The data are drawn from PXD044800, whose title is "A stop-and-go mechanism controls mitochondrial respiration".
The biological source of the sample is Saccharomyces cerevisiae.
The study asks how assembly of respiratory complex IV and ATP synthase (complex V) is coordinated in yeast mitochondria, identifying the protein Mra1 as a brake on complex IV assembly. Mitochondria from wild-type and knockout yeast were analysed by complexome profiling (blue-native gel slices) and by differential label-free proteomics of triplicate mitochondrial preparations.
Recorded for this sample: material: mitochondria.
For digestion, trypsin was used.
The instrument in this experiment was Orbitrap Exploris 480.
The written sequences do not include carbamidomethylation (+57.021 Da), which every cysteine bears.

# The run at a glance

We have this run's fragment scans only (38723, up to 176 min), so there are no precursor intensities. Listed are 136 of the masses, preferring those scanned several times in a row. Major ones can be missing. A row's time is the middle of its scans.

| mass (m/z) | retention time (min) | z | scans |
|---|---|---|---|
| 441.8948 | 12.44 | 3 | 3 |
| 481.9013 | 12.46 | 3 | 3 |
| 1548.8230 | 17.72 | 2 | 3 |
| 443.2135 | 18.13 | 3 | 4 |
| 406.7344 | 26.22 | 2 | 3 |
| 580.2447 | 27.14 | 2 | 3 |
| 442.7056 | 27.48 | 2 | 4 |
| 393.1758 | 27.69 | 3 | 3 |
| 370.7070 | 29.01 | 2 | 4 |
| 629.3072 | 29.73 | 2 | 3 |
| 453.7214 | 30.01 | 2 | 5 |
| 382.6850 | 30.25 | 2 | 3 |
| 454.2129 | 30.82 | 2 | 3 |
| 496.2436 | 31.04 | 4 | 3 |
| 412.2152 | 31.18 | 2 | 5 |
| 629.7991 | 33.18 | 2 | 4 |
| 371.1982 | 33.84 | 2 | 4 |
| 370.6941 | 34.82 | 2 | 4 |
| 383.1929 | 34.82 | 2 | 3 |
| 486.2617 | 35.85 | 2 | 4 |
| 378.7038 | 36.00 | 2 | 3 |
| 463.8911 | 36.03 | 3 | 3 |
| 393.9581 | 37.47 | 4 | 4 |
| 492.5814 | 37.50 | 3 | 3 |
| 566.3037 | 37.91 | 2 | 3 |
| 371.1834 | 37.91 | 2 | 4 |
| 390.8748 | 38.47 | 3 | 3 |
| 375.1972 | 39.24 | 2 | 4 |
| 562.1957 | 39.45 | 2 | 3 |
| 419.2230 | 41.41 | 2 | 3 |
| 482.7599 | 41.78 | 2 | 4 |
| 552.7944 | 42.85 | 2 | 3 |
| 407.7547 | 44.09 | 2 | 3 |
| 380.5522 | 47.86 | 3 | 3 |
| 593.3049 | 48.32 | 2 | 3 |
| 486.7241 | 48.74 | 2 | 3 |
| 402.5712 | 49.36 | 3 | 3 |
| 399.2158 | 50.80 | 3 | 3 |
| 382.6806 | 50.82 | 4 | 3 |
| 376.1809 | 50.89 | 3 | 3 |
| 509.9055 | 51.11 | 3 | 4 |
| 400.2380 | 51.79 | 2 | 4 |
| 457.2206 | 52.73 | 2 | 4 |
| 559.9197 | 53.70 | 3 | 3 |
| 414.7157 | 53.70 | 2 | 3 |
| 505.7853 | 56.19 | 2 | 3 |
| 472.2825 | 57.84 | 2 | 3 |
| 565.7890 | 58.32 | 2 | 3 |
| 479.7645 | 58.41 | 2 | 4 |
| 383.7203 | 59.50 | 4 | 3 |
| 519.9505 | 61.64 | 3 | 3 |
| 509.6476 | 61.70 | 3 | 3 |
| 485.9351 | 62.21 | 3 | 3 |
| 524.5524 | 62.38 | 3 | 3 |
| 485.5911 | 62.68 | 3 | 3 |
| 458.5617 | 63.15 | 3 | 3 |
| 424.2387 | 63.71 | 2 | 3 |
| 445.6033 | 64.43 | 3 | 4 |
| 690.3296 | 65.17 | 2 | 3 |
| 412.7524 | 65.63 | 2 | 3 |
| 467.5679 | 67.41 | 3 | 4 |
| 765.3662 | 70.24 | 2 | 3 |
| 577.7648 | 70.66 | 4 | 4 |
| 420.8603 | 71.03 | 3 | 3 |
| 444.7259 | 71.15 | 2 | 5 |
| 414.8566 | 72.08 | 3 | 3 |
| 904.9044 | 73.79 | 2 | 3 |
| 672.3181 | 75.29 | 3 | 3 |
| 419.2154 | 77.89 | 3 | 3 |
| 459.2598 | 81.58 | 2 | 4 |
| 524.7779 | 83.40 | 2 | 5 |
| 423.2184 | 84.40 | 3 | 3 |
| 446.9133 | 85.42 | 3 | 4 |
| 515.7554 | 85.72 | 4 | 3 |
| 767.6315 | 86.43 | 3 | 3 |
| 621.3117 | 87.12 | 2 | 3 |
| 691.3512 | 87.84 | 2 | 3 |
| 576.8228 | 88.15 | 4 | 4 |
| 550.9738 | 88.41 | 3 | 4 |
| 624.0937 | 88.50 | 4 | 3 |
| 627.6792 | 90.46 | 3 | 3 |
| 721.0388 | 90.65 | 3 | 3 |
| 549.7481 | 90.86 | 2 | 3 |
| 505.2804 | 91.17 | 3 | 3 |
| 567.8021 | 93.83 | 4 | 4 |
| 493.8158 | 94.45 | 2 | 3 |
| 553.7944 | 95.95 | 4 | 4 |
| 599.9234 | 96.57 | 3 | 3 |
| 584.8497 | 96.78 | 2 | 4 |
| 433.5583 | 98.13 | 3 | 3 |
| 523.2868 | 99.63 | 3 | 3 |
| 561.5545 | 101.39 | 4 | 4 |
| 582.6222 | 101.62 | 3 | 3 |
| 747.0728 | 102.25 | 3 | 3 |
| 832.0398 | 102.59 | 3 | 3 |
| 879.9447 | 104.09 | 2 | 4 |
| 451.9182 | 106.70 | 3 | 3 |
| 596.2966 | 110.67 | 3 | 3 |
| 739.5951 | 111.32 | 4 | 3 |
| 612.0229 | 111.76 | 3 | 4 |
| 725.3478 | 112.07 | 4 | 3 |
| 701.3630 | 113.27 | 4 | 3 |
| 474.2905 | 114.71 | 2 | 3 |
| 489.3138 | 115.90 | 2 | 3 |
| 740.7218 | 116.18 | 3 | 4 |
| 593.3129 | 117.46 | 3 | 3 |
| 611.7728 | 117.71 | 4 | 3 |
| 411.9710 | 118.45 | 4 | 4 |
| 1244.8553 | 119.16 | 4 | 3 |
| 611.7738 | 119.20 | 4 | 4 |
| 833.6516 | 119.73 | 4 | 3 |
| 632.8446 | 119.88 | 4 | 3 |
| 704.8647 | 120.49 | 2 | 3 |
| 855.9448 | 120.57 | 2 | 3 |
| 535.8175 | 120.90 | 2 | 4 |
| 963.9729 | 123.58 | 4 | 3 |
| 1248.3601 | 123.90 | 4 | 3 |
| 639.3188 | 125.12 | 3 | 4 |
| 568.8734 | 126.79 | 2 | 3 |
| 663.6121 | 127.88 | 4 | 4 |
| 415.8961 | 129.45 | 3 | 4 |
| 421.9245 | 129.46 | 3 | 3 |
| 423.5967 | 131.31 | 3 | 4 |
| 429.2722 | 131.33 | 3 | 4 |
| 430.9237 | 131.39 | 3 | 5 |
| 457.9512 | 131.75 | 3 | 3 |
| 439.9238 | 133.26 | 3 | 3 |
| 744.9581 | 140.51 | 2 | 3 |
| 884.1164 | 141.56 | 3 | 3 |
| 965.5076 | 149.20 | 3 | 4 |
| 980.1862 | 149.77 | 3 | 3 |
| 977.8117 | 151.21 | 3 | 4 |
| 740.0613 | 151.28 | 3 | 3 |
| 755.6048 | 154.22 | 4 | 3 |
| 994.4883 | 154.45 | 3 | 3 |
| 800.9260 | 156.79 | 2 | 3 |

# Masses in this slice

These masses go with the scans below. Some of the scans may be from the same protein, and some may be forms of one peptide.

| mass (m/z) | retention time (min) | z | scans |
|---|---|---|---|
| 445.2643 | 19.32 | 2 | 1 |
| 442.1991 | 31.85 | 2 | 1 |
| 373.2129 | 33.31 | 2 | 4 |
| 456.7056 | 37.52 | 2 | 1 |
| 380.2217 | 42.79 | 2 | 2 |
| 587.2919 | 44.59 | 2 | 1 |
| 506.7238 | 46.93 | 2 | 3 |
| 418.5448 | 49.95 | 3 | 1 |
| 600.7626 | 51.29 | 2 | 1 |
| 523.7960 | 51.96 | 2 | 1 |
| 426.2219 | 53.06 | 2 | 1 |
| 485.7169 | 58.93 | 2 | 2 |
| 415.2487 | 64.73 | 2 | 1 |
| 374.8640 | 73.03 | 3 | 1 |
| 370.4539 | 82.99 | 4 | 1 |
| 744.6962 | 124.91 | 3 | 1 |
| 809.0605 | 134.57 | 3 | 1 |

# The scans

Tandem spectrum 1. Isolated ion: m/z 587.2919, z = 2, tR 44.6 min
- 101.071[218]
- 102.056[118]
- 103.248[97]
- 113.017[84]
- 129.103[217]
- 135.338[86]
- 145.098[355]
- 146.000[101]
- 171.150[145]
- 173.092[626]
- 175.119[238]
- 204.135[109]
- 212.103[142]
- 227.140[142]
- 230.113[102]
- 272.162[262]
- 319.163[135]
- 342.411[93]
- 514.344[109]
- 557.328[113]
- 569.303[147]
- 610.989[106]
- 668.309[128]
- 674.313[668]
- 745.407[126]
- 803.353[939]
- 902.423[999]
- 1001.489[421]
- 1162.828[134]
Leading candidate: TAVVESPEGER 99%
Protein: Plasma membrane ATPase 1 (PMA1, P05030) (or a close relative)
Peak assignments:
m/z 175.119: y1
m/z 674.313: y6
m/z 803.353: y7
m/z 902.423: y8
m/z 1001.489: y9
m/z 173.092: b2
m/z 272.162: b3
m/z 145.098: a2
m/z 102.056: immonium E

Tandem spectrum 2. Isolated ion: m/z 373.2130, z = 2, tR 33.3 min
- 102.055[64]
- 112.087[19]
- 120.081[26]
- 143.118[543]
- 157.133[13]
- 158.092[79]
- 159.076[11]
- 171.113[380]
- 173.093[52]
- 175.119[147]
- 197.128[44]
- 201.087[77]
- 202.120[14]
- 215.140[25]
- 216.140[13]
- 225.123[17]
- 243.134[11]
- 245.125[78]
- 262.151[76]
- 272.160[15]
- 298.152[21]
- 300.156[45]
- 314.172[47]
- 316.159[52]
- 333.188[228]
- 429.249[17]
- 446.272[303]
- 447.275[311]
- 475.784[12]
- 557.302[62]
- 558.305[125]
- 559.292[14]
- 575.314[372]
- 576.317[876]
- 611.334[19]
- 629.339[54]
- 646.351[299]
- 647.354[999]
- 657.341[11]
Leading candidate: VAELASR 99%
Protein: Plasma membrane ATPase 1 (PMA1, P05030) (or a close relative)
Peak assignments:
m/z 175.119: y1
m/z 262.151: y2
m/z 333.188: y3
m/z 446.272: y4
m/z 575.314: y5
m/z 646.351: y6
m/z 171.113: b2
m/z 300.156: b3
m/z 158.092: y1-NH3
m/z 245.125: y2-NH3
m/z 316.159: y3-NH3
m/z 429.249: y4-NH3
m/z 557.302: y5-H2O
m/z 143.118: a2
m/z 272.160: a3
m/z 159.076: int AS
m/z 173.093: int AE-CO
m/z 201.087: int AE
m/z 215.140: int EL-CO
m/z 225.123: int EL-H2O
m/z 243.134: int EL
m/z 314.172: int AEL
m/z 102.055: immonium E
m/z 112.087: immonium R-NH3

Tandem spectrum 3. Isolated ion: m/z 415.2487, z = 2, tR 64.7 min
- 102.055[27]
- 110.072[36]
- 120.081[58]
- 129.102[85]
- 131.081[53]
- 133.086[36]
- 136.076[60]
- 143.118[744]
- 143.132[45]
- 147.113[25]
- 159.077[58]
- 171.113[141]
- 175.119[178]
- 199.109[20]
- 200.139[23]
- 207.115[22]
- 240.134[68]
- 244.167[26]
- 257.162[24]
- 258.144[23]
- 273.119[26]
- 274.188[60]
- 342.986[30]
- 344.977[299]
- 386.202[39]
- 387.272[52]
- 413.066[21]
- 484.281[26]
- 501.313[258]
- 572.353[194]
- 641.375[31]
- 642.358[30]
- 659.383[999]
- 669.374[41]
Leading candidate: GLSANLVR 99%
Protein: Mitochondrial FAD carrier protein FLX1 (FLX1, P40464)
Peak assignments:
m/z 175.119: y1
m/z 274.188: y2
m/z 387.272: y3
m/z 501.313: y4
m/z 572.353: y5
m/z 659.383: y6
m/z 171.113: b2
m/z 258.144: b3
m/z 257.162: y2-NH3
m/z 641.375: y6-H2O
m/z 642.358: y6-NH3
m/z 240.134: b3-H2O
m/z 143.118: a2
m/z 131.081: int SA-CO
m/z 159.077: int SA
m/z 273.119: int SAN
m/z 386.202: int LSAN

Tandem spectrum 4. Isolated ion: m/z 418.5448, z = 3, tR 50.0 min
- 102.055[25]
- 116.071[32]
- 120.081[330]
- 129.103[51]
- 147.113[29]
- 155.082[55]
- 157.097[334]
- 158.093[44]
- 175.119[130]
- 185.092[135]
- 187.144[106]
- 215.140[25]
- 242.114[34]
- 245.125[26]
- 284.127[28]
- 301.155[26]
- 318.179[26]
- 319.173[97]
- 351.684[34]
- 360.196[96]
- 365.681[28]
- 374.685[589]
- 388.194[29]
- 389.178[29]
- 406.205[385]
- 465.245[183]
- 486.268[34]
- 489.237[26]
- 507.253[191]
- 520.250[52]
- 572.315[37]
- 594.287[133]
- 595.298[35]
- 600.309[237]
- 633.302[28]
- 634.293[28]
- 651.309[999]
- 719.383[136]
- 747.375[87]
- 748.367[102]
Leading candidate: TIRDNFTSGSR 99%
Protein: Iron-sulfur clusters transporter ATM1, mitochondrial (ATM1, P40416)
Peak assignments:
m/z 175.119: y1
m/z 319.173: y3
m/z 406.205: y4
m/z 507.253: y5
m/z 520.250: y9++
m/z 215.140: b2
m/z 486.268: b4
m/z 600.309: b5
m/z 747.375: b6
m/z 158.093: y1-NH3
m/z 245.125: y2-NH3
m/z 388.194: y4-H2O
m/z 389.178: y4-NH3
m/z 365.681: b6-NH3++
m/z 187.144: a2
m/z 572.315: a5
m/z 719.383: a6
m/z 120.081: immonium F

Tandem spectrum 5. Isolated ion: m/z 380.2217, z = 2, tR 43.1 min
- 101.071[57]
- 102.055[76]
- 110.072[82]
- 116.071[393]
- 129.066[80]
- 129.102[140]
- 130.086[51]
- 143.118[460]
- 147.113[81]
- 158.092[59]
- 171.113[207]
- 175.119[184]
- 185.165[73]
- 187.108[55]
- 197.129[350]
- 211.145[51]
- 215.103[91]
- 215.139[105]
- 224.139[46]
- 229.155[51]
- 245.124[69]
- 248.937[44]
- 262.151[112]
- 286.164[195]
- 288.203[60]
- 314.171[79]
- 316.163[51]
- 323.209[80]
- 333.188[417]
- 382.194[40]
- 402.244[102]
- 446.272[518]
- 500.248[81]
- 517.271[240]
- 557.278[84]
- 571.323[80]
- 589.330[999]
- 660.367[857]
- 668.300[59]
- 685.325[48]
Compared with scan 2, this peptide measures about 14.02 Da heavier. Shared peaks include that scan's b2, y1, y2, y3 and y4. Moved by the same mass: scan 2's b3 to 314.171, y5 to 589.330, y6 to 660.367.
Leading candidate: VAE[Methyl]LASR 90%
Protein: Plasma membrane ATPase 1 (PMA1, P05030) (or a close relative)
Peak assignments:
m/z 175.119: y1
m/z 262.151: y2
m/z 333.188: y3
m/z 446.272: y4
m/z 589.330: y5
m/z 660.367: y6
m/z 171.113: b2
m/z 314.171: b3
m/z 158.092: y1-NH3
m/z 245.124: y2-NH3
m/z 316.163: y3-NH3
m/z 571.323: y5-H2O
m/z 286.164: y5-H2O++
m/z 143.118: a2
m/z 187.108: int AE[Methyl]-CO
m/z 215.103: int AE[Methyl]

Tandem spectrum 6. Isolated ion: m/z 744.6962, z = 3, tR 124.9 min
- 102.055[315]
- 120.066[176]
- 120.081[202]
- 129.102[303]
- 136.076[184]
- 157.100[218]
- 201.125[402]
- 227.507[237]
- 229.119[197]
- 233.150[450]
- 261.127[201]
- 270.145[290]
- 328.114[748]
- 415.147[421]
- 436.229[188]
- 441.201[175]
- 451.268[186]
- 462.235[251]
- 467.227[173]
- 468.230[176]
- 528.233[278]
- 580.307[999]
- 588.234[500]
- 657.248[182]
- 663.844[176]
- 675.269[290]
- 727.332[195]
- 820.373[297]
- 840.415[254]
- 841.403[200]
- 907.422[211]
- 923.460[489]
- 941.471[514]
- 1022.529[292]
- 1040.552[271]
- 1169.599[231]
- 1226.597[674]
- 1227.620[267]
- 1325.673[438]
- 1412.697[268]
Leading candidate: LSLHEPYTVEGVSPDDLM[Oxidation]LT 95%
Protein: Plasma membrane ATPase 1 (PMA1, P05030) (or a close relative)
Peak assignments:
m/z 120.066: y1
m/z 233.150: y2
m/z 820.373: y7
m/z 907.422: y8
m/z 201.125: b2
m/z 451.268: b4
m/z 580.307: b5
m/z 840.415: b7
m/z 941.471: b8
m/z 1040.552: b9
m/z 1169.599: b10
m/z 1226.597: b11
m/z 1325.673: b12
m/z 1412.697: b13
m/z 102.055: y1-H2O
m/z 923.460: b8-H2O
m/z 462.235: b8-H2O++
m/z 1022.529: b9-H2O
m/z 229.119: int VE
m/z 261.127: int LM[Oxidation]
m/z 328.114: int PDD
m/z 415.147: int SPDD
m/z 441.201: int PDDL
m/z 467.227: int SLHE
m/z 588.234: int PDDLM[Oxidation]
m/z 136.076: immonium Y

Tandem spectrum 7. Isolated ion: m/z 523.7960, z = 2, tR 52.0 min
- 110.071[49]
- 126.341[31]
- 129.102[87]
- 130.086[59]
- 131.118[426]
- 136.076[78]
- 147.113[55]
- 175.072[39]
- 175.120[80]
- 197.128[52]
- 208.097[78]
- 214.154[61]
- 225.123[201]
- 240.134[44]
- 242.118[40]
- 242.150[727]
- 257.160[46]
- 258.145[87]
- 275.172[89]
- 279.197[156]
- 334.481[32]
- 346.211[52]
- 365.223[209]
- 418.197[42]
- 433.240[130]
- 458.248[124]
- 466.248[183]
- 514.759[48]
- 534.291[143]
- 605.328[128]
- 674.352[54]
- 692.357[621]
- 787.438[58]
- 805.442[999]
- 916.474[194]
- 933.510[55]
Leading candidate: LQLSATSAQK 99%
Protein: Mitochondrial FAD carrier protein FLX1 (FLX1, P40464)
Peak assignments:
m/z 147.113: y1
m/z 275.172: y2
m/z 346.211: y3
m/z 433.240: y4
m/z 534.291: y5
m/z 605.328: y6
m/z 692.357: y7
m/z 805.442: y8
m/z 933.510: y9
m/z 242.150: b2
m/z 129.102: y1-H2O
m/z 130.086: y1-NH3
m/z 257.160: y2-H2O
m/z 258.145: y2-NH3
m/z 674.352: y7-H2O
m/z 787.438: y8-H2O
m/z 916.474: y9-NH3
m/z 458.248: y9-H2O++
m/z 225.123: b2-NH3
m/z 214.154: a2

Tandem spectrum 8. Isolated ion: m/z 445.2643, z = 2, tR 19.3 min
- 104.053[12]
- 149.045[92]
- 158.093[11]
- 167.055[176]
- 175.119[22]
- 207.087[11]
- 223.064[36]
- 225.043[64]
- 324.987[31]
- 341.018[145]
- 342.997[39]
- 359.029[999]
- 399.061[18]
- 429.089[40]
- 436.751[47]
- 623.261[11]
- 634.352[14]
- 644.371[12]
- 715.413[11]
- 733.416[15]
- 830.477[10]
Leading candidate: RVISSTAR 90%
Protein: Dolichol-phosphate mannosyltransferase (DPM1, P14020)
Peak assignments:
m/z 175.119: y1
m/z 634.352: y6
m/z 733.416: y7
m/z 644.371: b6
m/z 715.413: b7
m/z 158.093: y1-NH3
m/z 436.751: parent-NH3++

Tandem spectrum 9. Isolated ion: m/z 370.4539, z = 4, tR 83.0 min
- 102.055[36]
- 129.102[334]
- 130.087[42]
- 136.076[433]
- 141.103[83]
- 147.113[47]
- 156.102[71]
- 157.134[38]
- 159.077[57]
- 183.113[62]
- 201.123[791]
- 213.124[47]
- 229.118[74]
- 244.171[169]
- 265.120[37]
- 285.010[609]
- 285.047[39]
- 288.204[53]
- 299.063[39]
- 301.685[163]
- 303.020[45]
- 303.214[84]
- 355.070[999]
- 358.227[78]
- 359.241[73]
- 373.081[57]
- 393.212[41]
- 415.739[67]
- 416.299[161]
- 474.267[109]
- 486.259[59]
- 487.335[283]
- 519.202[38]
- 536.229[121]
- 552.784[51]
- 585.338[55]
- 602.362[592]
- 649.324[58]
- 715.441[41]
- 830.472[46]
Leading candidate: DIKEYDIDALRK 90%
Protein: Iron-sulfur clusters transporter ATM1, mitochondrial (ATM1, P40416)
Peak assignments:
m/z 147.113: y1
m/z 303.214: y2
m/z 416.299: y3
m/z 487.335: y4
m/z 244.171: y4++
m/z 602.362: y5
m/z 301.685: y5++
m/z 715.441: y6
m/z 358.227: y6++
m/z 830.472: y7
m/z 415.739: y7++
m/z 229.118: b2
m/z 486.259: b4
m/z 649.324: b5
m/z 129.102: y1-H2O
m/z 130.087: y1-NH3
m/z 585.338: y5-NH3
m/z 552.784: y9-H2O++
m/z 201.123: a2
m/z 102.055: immonium E
m/z 136.076: immonium Y

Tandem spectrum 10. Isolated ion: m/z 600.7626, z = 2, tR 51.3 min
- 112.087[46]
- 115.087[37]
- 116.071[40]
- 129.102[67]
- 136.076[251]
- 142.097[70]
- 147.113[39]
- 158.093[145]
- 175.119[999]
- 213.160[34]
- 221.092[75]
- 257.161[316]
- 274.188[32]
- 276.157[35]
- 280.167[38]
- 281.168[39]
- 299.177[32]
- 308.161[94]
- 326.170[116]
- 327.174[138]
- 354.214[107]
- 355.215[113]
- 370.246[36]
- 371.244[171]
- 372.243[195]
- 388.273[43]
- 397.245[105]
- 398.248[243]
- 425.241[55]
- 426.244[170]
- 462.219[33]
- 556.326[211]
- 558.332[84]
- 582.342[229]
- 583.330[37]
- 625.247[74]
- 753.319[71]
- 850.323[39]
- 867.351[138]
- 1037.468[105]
Leading candidate: YGLNQM[Dioxidation]ADEK 90%
Protein: Plasma membrane ATPase 1 (PMA1, P05030)
Peak assignments:
m/z 147.113: y1
m/z 276.157: y2
m/z 462.219: y4
m/z 625.247: y5
m/z 753.319: y6
m/z 867.351: y7
m/z 1037.468: y9
m/z 221.092: b2
m/z 129.102: y1-H2O
m/z 850.323: y7-NH3
m/z 136.076: immonium Y

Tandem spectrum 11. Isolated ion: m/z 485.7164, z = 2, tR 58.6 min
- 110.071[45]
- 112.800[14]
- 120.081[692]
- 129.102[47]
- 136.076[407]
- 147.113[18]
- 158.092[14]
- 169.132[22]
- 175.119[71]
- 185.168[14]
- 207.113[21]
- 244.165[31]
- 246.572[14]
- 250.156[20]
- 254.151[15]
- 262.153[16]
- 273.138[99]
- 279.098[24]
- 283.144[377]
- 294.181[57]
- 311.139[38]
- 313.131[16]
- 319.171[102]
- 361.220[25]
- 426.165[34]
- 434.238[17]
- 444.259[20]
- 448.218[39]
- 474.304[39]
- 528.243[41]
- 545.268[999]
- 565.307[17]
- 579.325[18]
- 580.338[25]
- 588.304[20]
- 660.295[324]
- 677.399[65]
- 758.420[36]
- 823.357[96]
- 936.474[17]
Leading candidate: FYDPESGR 99%
Protein: Iron-sulfur clusters transporter ATM1, mitochondrial (ATM1, P40416)
Peak assignments:
m/z 175.119: y1
m/z 319.171: y3
m/z 448.218: y4
m/z 545.268: y5
m/z 273.138: y5++
m/z 660.295: y6
m/z 823.357: y7
m/z 311.139: b2
m/z 426.165: b3
m/z 158.092: y1-NH3
m/z 528.243: y5-NH3
m/z 283.144: a2
m/z 279.098: int YD
m/z 120.081: immonium F
m/z 136.076: immonium Y

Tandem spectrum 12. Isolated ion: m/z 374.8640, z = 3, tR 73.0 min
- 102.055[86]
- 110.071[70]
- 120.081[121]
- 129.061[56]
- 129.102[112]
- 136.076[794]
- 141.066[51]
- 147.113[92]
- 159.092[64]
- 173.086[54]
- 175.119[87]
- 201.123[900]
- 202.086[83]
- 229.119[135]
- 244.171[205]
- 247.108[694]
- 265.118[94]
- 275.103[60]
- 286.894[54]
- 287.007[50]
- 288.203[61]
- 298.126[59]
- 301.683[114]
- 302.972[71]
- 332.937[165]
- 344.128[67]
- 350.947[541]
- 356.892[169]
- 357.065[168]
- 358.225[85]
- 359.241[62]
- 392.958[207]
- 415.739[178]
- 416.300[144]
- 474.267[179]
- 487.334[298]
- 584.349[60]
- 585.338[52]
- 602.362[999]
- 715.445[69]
Against scan 9, the neutral mass is about 356.22 Da lighter. Recurring here: scan 9's y3, y4, y4++, y5, y5++, y6, y6++ and y7++.
Leading candidate: EYDIDALRK 99%
Protein: Iron-sulfur clusters transporter ATM1, mitochondrial (ATM1, P40416)
Peak assignments:
m/z 147.113: y1
m/z 416.300: y3
m/z 487.334: y4
m/z 244.171: y4++
m/z 602.362: y5
m/z 301.683: y5++
m/z 715.445: y6
m/z 358.225: y6++
m/z 415.739: y7++
m/z 129.102: y1-H2O
m/z 584.349: y5-H2O
m/z 585.338: y5-NH3
m/z 275.103: b2-H2O
m/z 102.055: a1
m/z 265.118: a2
m/z 201.123: int DI-CO
m/z 229.119: int DI
m/z 136.076: immonium Y

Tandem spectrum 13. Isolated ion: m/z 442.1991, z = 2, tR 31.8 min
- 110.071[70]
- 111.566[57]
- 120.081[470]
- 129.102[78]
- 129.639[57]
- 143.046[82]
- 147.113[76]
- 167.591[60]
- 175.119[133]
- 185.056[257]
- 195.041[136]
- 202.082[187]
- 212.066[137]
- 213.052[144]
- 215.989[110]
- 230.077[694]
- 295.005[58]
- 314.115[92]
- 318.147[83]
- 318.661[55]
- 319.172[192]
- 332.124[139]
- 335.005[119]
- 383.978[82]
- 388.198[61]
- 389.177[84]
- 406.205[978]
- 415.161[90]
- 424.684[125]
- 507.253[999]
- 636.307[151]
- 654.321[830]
Relative to scan 4, this peptide measures about 370.23 Da lighter. Recurring here: that scan's y1, y3, y4 and y5. Shifted by that mass: that scan's b5 to 230.077 (b2 here).
Leading candidate: DNFTSGSR 99%
Protein: Iron-sulfur clusters transporter ATM1, mitochondrial (ATM1, P40416)
Peak assignments:
m/z 175.119: y1
m/z 319.172: y3
m/z 406.205: y4
m/z 507.253: y5
m/z 654.321: y6
m/z 230.077: b2
m/z 388.198: y4-H2O
m/z 389.177: y4-NH3
m/z 636.307: y6-H2O
m/z 318.661: y6-H2O++
m/z 212.066: b2-H2O
m/z 213.052: b2-NH3
m/z 202.082: a2
m/z 120.081: immonium F

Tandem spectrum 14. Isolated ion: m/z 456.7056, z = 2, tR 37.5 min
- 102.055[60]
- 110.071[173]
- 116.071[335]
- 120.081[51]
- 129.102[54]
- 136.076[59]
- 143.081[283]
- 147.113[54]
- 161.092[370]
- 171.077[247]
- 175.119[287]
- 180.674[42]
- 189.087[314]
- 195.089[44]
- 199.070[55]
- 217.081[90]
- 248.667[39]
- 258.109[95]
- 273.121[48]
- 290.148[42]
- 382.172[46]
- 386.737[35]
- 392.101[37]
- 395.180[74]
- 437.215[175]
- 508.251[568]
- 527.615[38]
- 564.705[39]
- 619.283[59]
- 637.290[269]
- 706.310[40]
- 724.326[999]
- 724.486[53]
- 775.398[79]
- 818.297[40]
Leading candidate: STSEAFDR 99%
Protein: Plasma membrane ATPase 1 (PMA1, P05030)
Peak assignments:
m/z 175.119: y1
m/z 290.148: y2
m/z 437.215: y3
m/z 508.251: y4
m/z 637.290: y5
m/z 724.326: y6
m/z 189.087: b2
m/z 273.121: y2-NH3
m/z 619.283: y5-H2O
m/z 706.310: y6-H2O
m/z 171.077: b2-H2O
m/z 258.109: b3-H2O
m/z 161.092: a2
m/z 199.070: int SE-H2O
m/z 217.081: int SE
m/z 102.055: immonium E
m/z 120.081: immonium F

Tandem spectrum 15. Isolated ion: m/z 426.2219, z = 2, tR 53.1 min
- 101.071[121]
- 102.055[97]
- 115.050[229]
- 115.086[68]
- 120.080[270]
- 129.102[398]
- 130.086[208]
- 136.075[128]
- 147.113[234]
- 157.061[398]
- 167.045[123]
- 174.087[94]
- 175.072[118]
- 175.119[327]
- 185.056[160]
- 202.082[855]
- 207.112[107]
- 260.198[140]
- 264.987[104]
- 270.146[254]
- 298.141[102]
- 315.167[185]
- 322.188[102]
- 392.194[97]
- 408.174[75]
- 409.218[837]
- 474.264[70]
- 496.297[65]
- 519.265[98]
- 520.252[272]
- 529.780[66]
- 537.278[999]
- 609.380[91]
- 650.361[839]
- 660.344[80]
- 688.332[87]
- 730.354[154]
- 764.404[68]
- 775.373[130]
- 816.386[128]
Leading candidate: SNLQSFR 99%
Protein: Mitochondrial FAD carrier protein FLX1 (FLX1, P40464)
Peak assignments:
m/z 175.119: y1
m/z 322.188: y2
m/z 409.218: y3
m/z 537.278: y4
m/z 650.361: y5
m/z 764.404: y6
m/z 202.082: b2
m/z 315.167: b3
m/z 392.194: y3-NH3
m/z 519.265: y4-H2O
m/z 520.252: y4-NH3
m/z 185.056: b2-NH3
m/z 298.141: b3-NH3
m/z 174.087: a2
m/z 101.071: immonium Q
m/z 120.080: immonium F

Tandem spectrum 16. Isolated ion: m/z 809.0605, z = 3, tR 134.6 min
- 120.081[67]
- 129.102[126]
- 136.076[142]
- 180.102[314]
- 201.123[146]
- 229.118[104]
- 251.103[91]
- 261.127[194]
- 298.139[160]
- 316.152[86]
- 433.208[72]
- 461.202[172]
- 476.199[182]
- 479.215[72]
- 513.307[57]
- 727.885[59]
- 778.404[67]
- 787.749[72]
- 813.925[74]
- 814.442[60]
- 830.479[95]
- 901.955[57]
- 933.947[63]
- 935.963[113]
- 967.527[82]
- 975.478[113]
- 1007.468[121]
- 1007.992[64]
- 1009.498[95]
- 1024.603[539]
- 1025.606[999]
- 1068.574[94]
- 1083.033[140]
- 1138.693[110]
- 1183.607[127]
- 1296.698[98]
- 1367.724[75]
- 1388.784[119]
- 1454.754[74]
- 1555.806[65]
Leading candidate: IM[Oxidation]FFDEATSALDTHTEQALLR 99%
Protein: Iron-sulfur clusters transporter ATM1, mitochondrial (ATM1, P40416)
Peak assignments:
m/z 830.479: y7
m/z 967.527: y8
m/z 1068.574: y9
m/z 1183.607: y10
m/z 1296.698: y11
m/z 1367.724: y12
m/z 1454.754: y13
m/z 727.885: y13++
m/z 1555.806: y14
m/z 778.404: y14++
m/z 813.925: y15++
m/z 935.963: y17++
m/z 1009.498: y18++
m/z 1083.033: y19++
m/z 261.127: b2
m/z 120.081: immonium F

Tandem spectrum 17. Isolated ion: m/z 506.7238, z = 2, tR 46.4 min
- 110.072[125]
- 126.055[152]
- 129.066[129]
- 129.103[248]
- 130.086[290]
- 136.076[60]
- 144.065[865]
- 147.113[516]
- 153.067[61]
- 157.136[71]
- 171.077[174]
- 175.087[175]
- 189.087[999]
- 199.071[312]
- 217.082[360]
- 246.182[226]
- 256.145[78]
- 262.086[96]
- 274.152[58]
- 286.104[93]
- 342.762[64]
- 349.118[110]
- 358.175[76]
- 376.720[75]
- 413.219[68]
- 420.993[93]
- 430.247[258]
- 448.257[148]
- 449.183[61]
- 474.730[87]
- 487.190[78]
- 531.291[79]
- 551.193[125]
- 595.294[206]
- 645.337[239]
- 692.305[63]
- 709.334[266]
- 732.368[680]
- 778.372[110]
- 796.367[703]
Leading candidate: unknown

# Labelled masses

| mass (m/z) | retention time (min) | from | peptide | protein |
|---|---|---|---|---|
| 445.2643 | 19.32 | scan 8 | RVISSTAR | DPM1 |
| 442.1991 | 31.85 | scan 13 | DNFTSGSR | ATM1 |
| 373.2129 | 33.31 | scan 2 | VAELASR | PMA1 (or a close relative) |
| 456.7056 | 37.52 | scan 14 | STSEAFDR | PMA1 |
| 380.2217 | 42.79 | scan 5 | VAE[Methyl]LASR | PMA1 (or a close relative) |
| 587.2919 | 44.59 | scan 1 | TAVVESPEGER | PMA1 (or a close relative) |
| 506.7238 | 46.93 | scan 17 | not assigned | - |
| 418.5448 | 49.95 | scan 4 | TIRDNFTSGSR | ATM1 |
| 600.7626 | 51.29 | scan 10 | YGLNQM[Dioxidation]ADEK | PMA1 |
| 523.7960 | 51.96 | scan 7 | LQLSATSAQK | FLX1 |
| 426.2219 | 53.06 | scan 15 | SNLQSFR | FLX1 |
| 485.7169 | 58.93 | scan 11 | FYDPESGR | ATM1 |
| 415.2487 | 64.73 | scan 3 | GLSANLVR | FLX1 |
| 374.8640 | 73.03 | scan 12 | EYDIDALRK | ATM1 |
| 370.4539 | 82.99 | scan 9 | DIKEYDIDALRK | ATM1 |
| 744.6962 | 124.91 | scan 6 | LSLHEPYTVEGVSPDDLM[Oxidation]LT | PMA1 (or a close relative) |
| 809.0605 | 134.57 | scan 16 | IM[Oxidation]FFDEATSALDTHTEQALLR | ATM1 |

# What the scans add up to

- Scans 1, 2, 5, 6, 10 and 14: 5 peptides of Plasma membrane ATPase 1 (PMA1, P05030). These scans cover residues 100-109, 388-407, 459-469, 502-508 and 877-884 of its 918 residues. 3 of the peptides could also come from a close relative.
- Scans 3, 7 and 15: 3 peptides of Mitochondrial FAD carrier protein FLX1 (FLX1, P40464). These scans cover residues 37-46, 252-258 and 285-292 of its 311 residues.
- Scans 4, 9, 11, 12, 13 and 16: 6 peptides of Iron-sulfur clusters transporter ATM1, mitochondrial (ATM1, P40416). These scans cover residues 485-492, 499-510 and 593-624 of its 690 residues.